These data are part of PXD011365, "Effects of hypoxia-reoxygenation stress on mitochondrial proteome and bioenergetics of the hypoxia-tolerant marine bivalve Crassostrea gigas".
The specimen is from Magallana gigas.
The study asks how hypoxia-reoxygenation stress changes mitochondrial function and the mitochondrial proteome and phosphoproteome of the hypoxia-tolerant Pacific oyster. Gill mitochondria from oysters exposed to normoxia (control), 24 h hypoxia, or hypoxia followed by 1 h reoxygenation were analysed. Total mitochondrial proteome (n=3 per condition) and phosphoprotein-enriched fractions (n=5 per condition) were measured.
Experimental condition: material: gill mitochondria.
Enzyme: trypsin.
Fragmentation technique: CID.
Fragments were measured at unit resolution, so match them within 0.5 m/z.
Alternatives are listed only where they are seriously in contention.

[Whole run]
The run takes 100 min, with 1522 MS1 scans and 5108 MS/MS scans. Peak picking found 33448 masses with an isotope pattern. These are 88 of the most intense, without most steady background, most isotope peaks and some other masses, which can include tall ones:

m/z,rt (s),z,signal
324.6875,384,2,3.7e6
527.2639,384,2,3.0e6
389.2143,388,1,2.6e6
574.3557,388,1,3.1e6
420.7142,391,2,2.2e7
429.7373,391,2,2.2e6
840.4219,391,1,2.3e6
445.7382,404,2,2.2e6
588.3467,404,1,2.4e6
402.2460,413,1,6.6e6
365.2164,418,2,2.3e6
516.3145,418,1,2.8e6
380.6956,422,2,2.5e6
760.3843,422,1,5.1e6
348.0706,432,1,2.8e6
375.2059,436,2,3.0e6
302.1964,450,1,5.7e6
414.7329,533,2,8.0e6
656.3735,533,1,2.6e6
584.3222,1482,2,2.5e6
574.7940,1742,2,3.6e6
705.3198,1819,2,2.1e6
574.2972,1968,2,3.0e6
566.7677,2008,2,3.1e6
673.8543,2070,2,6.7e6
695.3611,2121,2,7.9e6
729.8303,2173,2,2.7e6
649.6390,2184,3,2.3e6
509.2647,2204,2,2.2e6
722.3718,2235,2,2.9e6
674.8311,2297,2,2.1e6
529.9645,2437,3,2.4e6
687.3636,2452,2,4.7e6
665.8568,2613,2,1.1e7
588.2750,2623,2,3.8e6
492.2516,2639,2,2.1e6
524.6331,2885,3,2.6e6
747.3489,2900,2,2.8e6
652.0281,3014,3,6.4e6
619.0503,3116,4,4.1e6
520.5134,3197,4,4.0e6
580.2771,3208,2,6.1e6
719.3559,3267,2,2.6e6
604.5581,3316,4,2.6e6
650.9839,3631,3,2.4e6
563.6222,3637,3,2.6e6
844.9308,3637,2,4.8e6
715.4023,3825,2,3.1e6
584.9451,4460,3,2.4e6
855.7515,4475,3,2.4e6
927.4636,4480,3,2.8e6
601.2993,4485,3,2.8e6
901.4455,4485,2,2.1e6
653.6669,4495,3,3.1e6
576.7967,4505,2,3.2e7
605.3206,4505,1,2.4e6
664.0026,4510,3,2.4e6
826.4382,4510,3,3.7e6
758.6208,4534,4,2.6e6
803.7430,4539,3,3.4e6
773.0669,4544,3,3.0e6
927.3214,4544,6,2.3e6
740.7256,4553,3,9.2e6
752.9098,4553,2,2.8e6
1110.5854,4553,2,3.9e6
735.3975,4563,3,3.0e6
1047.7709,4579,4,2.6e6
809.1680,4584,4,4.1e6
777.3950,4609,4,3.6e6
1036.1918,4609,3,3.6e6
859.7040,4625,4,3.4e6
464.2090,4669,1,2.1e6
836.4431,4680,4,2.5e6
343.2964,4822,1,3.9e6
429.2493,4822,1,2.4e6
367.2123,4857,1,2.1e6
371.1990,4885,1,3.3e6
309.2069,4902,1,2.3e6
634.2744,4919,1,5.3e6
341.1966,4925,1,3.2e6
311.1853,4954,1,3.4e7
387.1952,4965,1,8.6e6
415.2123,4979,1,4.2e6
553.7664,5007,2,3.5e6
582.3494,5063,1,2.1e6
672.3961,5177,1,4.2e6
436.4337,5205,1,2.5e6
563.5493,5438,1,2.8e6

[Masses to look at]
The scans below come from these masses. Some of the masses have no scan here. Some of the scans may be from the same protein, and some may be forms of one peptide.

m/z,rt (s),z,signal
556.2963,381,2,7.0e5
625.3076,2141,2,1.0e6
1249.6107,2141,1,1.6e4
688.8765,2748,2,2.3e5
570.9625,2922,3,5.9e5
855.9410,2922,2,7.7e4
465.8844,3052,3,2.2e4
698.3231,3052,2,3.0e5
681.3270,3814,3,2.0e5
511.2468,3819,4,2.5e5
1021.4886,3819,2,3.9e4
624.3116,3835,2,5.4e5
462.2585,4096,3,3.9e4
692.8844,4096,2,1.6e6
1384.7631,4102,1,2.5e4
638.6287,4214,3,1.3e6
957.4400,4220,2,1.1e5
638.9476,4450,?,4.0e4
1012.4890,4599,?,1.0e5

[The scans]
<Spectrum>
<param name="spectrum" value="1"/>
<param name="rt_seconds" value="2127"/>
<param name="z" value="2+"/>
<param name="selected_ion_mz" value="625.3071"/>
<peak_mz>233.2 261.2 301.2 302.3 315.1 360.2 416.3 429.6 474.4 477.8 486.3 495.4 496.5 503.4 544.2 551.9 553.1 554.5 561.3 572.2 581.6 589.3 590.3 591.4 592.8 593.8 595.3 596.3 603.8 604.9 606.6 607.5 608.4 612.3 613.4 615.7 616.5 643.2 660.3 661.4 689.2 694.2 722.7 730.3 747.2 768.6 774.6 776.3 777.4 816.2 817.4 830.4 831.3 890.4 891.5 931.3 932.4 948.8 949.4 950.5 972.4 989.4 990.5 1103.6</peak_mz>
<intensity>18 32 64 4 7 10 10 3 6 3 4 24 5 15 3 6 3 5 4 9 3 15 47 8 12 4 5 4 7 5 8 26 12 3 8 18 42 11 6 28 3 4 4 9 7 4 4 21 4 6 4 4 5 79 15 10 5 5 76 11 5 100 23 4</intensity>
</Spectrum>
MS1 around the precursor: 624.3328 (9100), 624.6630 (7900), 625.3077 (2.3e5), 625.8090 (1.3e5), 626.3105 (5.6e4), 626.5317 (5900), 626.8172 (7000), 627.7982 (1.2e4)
Top hit: FLVNDASSDPGK
Estimated probability: 0.99
Annotation: a2 at 233.2, b2 at 261.2, y3 at 301.2, b3 at 360.2, y4 at 416.3, b4 at 474.4, y10++ at 495.4, y5 at 503.4, y11++ at 551.9, a5 at 561.3, b5-NH3 or y6-H2O at 572.2, b5 at 589.3, y6 at 590.3, y6 iso1 at 591.4, precursor-H2O++ at 616.5, b6 at 660.3, y7 at 661.4, b7-NH3 at 730.3, y8 at 776.3, y8 iso1 at 777.4, y9 at 890.4, y9 iso1 at 891.5, b9 at 949.4, b9 iso1 at 950.5, y10-NH3 at 972.4, y10 at 989.4, y10 iso1 at 990.5, b11 at 1103.6

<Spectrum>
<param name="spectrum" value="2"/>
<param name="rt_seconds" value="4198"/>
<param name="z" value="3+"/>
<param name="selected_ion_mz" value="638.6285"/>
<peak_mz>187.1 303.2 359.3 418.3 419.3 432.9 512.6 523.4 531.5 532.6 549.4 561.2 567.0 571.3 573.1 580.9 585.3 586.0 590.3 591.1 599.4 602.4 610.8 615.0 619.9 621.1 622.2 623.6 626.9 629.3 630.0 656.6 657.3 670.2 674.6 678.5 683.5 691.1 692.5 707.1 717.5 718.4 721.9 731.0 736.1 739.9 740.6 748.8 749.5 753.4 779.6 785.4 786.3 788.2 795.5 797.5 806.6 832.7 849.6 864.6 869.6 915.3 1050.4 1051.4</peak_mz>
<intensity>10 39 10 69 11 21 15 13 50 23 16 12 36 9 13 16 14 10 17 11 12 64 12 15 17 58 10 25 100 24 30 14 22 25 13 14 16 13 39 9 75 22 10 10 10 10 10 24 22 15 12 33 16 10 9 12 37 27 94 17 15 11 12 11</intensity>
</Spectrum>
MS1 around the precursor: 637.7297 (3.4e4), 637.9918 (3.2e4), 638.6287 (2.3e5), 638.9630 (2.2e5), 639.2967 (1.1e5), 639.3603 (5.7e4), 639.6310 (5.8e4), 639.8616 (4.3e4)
Top hit: YSTAFHDDLFDALDQR
Estimated probability: 0.99
Annotation: y2 at 303.2, y6++ at 359.3, y3 at 418.3, y3 iso1 at 419.3, y7++ at 432.9, y4 at 531.5, y4 iso1 at 532.6, b10-H2O++ at 590.3, b10++ at 599.4, y5 at 602.4, b12-H2O++ at 683.5, b12++ at 692.5, y6 at 717.5, y6 iso1 at 718.4, b13-H2O++ at 739.9, b14-H2O++ at 797.5, b14++ at 806.6, y14++ at 832.7, y7 at 864.6

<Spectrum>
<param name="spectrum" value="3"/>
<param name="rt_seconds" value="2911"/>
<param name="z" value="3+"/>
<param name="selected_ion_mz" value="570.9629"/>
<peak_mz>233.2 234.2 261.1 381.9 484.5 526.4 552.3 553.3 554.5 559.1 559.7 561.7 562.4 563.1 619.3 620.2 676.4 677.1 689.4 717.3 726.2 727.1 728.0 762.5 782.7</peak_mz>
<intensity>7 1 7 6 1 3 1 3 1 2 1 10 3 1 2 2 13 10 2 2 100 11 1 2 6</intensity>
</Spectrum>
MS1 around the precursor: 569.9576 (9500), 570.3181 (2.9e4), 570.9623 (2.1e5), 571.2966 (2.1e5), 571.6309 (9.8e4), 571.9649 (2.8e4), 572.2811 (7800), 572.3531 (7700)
Relative to scan 1, the neutral mass is about 461.27 Da heavier. Recurring here: scan 1's b2. Shifted by that mass, divided by the ion's charge: scan 1's y3 to 762.5 (y7 here), y10++ to 726.2 (y14++ here).
Top hit: FLVNDASSDPGKFVSK
Estimated probability: 0.99
Annotation: a2 at 233.2, b2 at 261.1, y7++ at 381.9, y10++ at 526.4, y11++ at 561.7, y13++ at 676.4, y14++ at 726.2, y7 at 762.5

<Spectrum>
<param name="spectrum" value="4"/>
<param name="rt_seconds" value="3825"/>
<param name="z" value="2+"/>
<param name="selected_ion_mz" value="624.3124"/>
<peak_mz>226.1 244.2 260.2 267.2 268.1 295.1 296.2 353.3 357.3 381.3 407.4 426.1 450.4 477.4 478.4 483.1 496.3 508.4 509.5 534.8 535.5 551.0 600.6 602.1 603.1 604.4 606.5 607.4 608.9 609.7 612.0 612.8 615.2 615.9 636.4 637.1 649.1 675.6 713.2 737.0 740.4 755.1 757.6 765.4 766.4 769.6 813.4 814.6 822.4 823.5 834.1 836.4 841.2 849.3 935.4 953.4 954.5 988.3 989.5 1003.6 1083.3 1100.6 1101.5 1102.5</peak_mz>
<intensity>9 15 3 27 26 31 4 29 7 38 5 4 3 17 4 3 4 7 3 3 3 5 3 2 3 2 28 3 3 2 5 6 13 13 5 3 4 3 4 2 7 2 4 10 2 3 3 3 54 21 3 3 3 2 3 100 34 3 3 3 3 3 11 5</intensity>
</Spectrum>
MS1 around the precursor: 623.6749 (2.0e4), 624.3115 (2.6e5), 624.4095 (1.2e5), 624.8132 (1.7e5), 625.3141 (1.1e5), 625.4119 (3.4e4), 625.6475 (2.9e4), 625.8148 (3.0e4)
Top hit: FFMGEQTFLK
Estimated probability: 0.99
Annotation: y2 at 260.2, a2 at 267.2, b2 at 295.1, y3 at 407.4, b3 at 426.1, y8++ at 477.4, b4 at 483.1, y4 at 508.4, y4 iso1 at 509.5, precursor-H2O++ at 615.2, y5 at 636.4, b6 at 740.4, y6 at 765.4, y6 iso1 at 766.4, y7 at 822.4, y7 iso1 at 823.5, y8 at 953.4, y8 iso1 at 954.5, y9 at 1100.6, b9 at 1101.5, b9 iso1 at 1102.5

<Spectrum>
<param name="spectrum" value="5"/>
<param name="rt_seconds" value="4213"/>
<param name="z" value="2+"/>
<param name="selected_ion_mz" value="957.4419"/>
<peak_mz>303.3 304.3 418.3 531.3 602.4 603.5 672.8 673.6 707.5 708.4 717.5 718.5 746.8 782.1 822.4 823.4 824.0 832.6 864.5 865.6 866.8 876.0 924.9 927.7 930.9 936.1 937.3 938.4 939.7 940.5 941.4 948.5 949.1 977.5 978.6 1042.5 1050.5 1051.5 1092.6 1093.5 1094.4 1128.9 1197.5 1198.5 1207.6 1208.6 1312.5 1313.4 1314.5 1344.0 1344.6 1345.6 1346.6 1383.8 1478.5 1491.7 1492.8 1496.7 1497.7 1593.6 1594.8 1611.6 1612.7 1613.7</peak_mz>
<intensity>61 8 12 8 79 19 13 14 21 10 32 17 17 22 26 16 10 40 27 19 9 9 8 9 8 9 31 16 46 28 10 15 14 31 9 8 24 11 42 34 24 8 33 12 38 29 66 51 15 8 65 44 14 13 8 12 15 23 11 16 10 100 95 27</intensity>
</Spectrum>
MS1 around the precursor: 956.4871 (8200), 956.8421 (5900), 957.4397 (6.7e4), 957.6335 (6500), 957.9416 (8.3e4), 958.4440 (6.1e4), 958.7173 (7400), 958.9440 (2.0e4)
The same neutral mass as scan 2, at another charge and at about the same time. The peaks in common include scan 2's y2, y3, y4, y5, y6, y7 and y14++.
Top hit: YSTAFHDDLFDALDQR
Estimated probability: 0.99
Annotation: y2 at 303.3, y3 at 418.3, y4 at 531.3, y5 at 602.4, y5 iso1 at 603.5, y11++ at 672.8, b6 at 707.5, b6 iso1 at 708.4, y6 at 717.5, y6 iso1 at 718.5, y12++ at 746.8, y13++ at 782.1, b7 at 822.4, b7 iso1 at 823.4, y14++ at 832.6, y7 at 864.5, y7 iso1 at 865.6, y15++ at 876.0, b8 at 937.3, b8 iso1 at 938.4, precursor-H2O++ at 948.5, y8 at 977.5, y8 iso1 at 978.6, b9 at 1050.5, b9 iso1 at 1051.5, y9 at 1092.6, y9 iso1 at 1093.5, b10 at 1197.5, b10 iso1 at 1198.5, y10 at 1207.6, y10 iso1 at 1208.6, b11 at 1312.5, b11 iso1 at 1313.4, y11 at 1344.6, y11 iso1 at 1345.6, b12 at 1383.8, b13-H2O at 1478.5, y12 at 1491.7, b13 at 1496.7, b13 iso1 at 1497.7, b14-H2O at 1593.6, b14-H2O iso1 at 1594.8, b14 at 1611.6, b14 iso1 at 1612.7

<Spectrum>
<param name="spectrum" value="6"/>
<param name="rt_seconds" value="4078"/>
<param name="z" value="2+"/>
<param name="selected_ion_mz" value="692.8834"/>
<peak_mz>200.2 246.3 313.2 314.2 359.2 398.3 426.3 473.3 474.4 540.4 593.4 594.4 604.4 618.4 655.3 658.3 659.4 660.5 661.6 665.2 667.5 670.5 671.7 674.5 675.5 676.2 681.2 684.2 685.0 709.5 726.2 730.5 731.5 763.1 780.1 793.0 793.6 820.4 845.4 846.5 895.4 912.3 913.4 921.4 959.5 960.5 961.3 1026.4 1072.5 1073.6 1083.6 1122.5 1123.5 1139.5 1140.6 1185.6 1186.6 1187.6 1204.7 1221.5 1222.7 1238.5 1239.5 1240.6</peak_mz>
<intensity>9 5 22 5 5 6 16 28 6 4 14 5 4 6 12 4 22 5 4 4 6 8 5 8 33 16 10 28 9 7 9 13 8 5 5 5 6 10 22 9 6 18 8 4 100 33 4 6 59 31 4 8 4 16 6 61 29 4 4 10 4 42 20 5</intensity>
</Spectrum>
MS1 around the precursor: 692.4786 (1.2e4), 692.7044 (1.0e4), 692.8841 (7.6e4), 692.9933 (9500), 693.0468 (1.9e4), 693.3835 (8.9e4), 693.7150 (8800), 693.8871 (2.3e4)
Top hit: AQLINDAWNLVK
Estimated probability: 0.99
Annotation: b2 at 200.2, y2 at 246.3, b3 at 313.2, y3 at 359.2, a4 at 398.3, b4 at 426.3, y4 at 473.3, y4 iso1 at 474.4, b5 at 540.4, y10++ at 593.4, b6 at 655.3, y5 at 659.4, y5 iso1 at 660.5, precursor-H2O++ at 684.2, b7 at 726.2, y6 at 730.5, y6 iso1 at 731.5, y7 at 845.4, y7 iso1 at 846.5, b8-NH3 at 895.4, b8 at 912.3, b8 iso1 at 913.4, y8 at 959.5, y8 iso1 at 960.5, b9 at 1026.4, y9 at 1072.5, y9 iso1 at 1073.6, b10-NH3 at 1122.5, b10-NH3 iso1 at 1123.5, b10 at 1139.5, b10 iso1 at 1140.6, y10 at 1185.6, y10 iso1 at 1186.6, b11 at 1238.5, b11 iso1 at 1239.5

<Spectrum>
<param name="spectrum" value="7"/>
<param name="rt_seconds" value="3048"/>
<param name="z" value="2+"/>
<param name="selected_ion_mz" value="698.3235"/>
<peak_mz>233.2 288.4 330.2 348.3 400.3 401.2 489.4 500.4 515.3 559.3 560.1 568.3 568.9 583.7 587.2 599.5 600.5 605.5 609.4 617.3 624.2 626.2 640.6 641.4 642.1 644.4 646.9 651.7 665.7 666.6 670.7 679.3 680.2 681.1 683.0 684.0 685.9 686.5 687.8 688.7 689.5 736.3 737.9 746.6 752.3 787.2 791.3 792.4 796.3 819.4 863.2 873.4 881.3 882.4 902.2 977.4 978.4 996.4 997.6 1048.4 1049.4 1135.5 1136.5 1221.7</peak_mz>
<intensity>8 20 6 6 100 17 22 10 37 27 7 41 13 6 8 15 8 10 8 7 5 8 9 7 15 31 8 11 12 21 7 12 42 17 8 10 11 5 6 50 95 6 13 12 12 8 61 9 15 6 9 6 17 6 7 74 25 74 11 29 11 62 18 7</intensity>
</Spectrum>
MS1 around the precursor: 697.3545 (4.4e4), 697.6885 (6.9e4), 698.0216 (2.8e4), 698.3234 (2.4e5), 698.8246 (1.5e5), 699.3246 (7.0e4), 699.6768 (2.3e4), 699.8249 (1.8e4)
Top hit: LFSAWM[Oxidation]EDPQR
Estimated probability: 0.99
Annotation: a2 at 233.2, b3-H2O at 330.2, b3 at 348.3, y3 at 400.3, y7++ at 489.4, y4 at 515.3, y9-H2O++ at 559.3, y9++ at 568.3, b5-H2O at 587.2, y5-H2O at 626.2, y10++ at 642.1, y5 at 644.4, precursor-H2O++ at 689.5, b6 at 752.3, y6 at 791.3, y6 iso1 at 792.4, b7 at 881.3, b7 iso1 at 882.4, y7 at 977.4, b8 at 996.4, b8 iso1 at 997.6, y8 at 1048.4, y8 iso1 at 1049.4, y9 at 1135.5, y9 iso1 at 1136.5, b10 at 1221.7

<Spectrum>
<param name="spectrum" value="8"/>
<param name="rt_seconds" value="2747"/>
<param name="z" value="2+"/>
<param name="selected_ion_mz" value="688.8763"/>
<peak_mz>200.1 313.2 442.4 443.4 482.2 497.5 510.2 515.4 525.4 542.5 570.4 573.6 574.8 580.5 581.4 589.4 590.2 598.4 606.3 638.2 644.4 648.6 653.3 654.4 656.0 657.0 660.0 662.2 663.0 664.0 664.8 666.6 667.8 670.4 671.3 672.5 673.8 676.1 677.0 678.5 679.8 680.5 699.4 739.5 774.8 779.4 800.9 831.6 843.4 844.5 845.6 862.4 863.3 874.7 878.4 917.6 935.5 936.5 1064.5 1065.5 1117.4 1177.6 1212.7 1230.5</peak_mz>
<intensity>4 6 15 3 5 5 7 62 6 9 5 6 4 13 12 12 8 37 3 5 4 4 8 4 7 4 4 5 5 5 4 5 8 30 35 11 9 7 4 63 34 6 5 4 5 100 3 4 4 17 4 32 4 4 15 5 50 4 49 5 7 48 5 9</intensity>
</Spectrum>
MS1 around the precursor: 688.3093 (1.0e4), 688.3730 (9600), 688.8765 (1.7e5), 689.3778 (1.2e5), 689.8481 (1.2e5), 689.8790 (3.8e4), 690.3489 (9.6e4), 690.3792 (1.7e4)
Top hit: AQIEGVTYPASIK
Estimated probability: 0.99
Annotation: b2 at 200.1, b3 at 313.2, b4 at 442.4, b4 iso1 at 443.4, b5-NH3 at 482.2, y5 at 515.4, a6 at 570.4, y11-H2O++ or b6-H2O at 580.5, y11++ at 589.4, b6 at 598.4, y6 at 678.5, precursor-H2O++ at 679.8, b7 at 699.4, y7 at 779.4, b8-H2O at 844.5, b8-H2O iso1 at 845.6, b8 at 862.4, b8 iso1 at 863.3, y8 at 878.4, y9-H2O at 917.6, y9 at 935.5, y9 iso1 at 936.5, y10 at 1064.5, y10 iso1 at 1065.5, b11 at 1117.4, y11 at 1177.6, b12-H2O at 1212.7, b12 at 1230.5

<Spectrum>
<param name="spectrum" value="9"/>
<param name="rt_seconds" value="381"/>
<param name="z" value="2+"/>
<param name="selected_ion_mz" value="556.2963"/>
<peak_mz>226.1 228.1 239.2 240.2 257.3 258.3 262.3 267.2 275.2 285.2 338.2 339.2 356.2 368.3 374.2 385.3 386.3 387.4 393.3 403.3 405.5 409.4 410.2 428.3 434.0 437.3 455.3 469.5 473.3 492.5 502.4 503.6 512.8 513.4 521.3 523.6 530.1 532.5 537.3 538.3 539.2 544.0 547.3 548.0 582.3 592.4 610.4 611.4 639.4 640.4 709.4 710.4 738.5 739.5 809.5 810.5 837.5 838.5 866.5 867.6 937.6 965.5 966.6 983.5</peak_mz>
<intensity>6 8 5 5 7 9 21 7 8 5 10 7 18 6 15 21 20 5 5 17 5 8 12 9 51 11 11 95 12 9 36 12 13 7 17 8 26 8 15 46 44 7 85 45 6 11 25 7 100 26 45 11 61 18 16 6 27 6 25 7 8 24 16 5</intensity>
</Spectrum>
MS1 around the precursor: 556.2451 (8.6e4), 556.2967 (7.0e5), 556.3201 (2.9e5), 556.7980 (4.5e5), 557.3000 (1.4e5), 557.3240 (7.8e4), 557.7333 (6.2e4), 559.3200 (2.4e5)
Top hit: SSAGAVHVQQK
Estimated probability: 0.99
Annotation: b3-H2O at 228.1, y2-H2O at 257.3, y2-NH3 at 258.3, b4-H2O at 285.2, b5-H2O at 356.2, b5 at 374.2, y3-H2O at 385.3, y3 at 403.3, y7++ at 405.5, y8++ at 434.0, b6-H2O at 455.3, y9++ at 469.5, b6 at 473.3, y4 at 502.4, y4 iso1 at 503.6, y10++ at 512.8, precursor-H2O++ at 547.3, a7 at 582.3, b7-H2O at 592.4, b7 at 610.4, b7 iso1 at 611.4, y5 at 639.4, y5 iso1 at 640.4, b8 at 709.4, b8 iso1 at 710.4, y6 at 738.5, y6 iso1 at 739.5, y7 at 809.5, y7 iso1 at 810.5, b9 at 837.5, b9 iso1 at 838.5, y8 at 866.5, y8 iso1 at 867.6, y9 at 937.6, b10 at 965.5, b10 iso1 at 966.6

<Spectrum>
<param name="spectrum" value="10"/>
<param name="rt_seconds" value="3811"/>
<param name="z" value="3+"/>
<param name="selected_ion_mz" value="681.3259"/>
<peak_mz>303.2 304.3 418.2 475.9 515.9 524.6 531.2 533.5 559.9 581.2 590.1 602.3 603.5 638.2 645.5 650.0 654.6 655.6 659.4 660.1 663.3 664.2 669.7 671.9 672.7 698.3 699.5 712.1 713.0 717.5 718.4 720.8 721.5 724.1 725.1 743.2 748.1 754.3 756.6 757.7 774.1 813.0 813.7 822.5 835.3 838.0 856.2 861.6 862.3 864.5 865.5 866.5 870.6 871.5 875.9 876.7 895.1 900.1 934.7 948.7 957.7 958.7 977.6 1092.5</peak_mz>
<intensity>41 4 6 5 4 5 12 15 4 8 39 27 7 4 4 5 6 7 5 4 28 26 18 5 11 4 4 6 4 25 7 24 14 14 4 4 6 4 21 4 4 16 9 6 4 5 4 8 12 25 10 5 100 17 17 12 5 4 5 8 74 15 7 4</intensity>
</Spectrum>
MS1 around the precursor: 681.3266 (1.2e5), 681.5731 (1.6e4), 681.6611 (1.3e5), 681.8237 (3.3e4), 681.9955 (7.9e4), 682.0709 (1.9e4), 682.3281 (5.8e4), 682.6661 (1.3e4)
Relative to scan 5, this peptide measures about 128.09 Da heavier. Shared peaks include that scan's y3, y4, y5, y6, y7, y8, y11++ and y15++.
Top hit: KYSTAFHDDLFDALDQR
Estimated probability: 0.99
Annotation: y2 at 303.2, y3 at 418.2, b8++ at 475.9, y4 at 531.2, b9++ at 533.5, b10++ at 590.1, y5 at 602.3, y5 iso1 at 603.5, b11++ at 663.3, y11++ at 672.7, y6-H2O at 699.5, y6 at 717.5, y6 iso1 at 718.4, b12++ at 720.8, b13++ at 756.6, b14++ at 813.0, y7 at 864.5, y7 iso1 at 865.5, b15++ at 870.6, y15++ at 875.9, y16-H2O++ at 948.7, y16++ at 957.7, y8 at 977.6

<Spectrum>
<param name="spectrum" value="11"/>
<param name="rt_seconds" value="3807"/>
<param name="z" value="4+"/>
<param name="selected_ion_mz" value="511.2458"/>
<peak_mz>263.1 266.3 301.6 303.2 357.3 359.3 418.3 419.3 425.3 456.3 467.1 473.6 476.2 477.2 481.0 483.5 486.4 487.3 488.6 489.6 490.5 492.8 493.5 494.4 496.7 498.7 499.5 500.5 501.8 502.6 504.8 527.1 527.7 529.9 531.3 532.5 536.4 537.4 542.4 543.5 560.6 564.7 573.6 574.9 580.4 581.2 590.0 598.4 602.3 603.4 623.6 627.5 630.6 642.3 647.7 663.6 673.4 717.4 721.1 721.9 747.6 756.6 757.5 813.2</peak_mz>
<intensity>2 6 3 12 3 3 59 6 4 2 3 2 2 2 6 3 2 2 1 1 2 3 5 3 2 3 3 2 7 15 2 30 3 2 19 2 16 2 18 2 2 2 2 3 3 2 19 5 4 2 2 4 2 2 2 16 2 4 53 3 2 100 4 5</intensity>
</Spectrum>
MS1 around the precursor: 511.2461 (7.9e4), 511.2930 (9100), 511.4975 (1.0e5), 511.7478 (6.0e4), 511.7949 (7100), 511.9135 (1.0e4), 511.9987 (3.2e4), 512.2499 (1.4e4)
Same neutral mass as scan 10, in a different charge state and at about the same time. Shared peaks include that scan's b11++, b12++, b13++, y2, y3, y4, y5 and y6.
Top hit: KYSTAFHDDLFDALDQR
Estimated probability: 0.99
Annotation: y2 at 303.2, y3 at 418.3, y3 iso1 at 419.3, y4 at 531.3, y4 iso1 at 532.5, b14+++ at 542.4, b10++ at 590.0, y5 at 602.3, y5 iso1 at 603.4, b11++ at 663.6, y6 at 717.4, b12++ at 721.1, b13++ at 756.6

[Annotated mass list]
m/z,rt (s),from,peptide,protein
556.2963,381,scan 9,SSAGAVHVQQK,Aminopeptidase N (A0A8W8MFB7)
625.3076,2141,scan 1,FLVNDASSDPGK,Aminopeptidase N (A0A8W8MFB7)
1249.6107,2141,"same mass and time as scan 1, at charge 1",FLVNDASSDPGK,Aminopeptidase N (A0A8W8MFB7)
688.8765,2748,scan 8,AQIEGVTYPASIK,Aminopeptidase N (A0A8W8MFB7)
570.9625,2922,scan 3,FLVNDASSDPGKFVSK,Aminopeptidase N (A0A8W8MFB7)
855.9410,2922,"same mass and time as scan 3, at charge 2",FLVNDASSDPGKFVSK,Aminopeptidase N (A0A8W8MFB7)
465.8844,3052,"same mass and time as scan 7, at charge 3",LFSAWM[Oxidation]EDPQR,Aminopeptidase N (A0A8W8MFB7)
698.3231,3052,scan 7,LFSAWM[Oxidation]EDPQR,Aminopeptidase N (A0A8W8MFB7)
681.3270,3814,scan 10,KYSTAFHDDLFDALDQR,Aminopeptidase N (A0A8W8MFB7)
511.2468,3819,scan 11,KYSTAFHDDLFDALDQR,Aminopeptidase N (A0A8W8MFB7)
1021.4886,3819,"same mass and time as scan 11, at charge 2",KYSTAFHDDLFDALDQR,Aminopeptidase N (A0A8W8MFB7)
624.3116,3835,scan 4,FFMGEQTFLK,Aminopeptidase N (A0A8W8MFB7)
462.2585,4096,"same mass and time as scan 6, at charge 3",AQLINDAWNLVK,Aminopeptidase N (A0A8W8MFB7)
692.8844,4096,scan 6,AQLINDAWNLVK,Aminopeptidase N (A0A8W8MFB7)
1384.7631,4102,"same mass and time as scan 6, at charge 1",AQLINDAWNLVK,Aminopeptidase N (A0A8W8MFB7)
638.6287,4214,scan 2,YSTAFHDDLFDALDQR,Aminopeptidase N (A0A8W8MFB7)
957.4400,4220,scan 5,YSTAFHDDLFDALDQR,Aminopeptidase N (A0A8W8MFB7)
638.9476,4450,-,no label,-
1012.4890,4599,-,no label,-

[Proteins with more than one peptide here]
- Scans 1, 2, 3, 4, 5, 6, 7, 8, 9, 10 and 11: 9 peptides of Aminopeptidase N (A0A8W8MFB7, Magallana gigas). These scans cover residues 521-530, 540-569, 589-599, 601-616, 704-715 and 815-825 of its 3686 residues.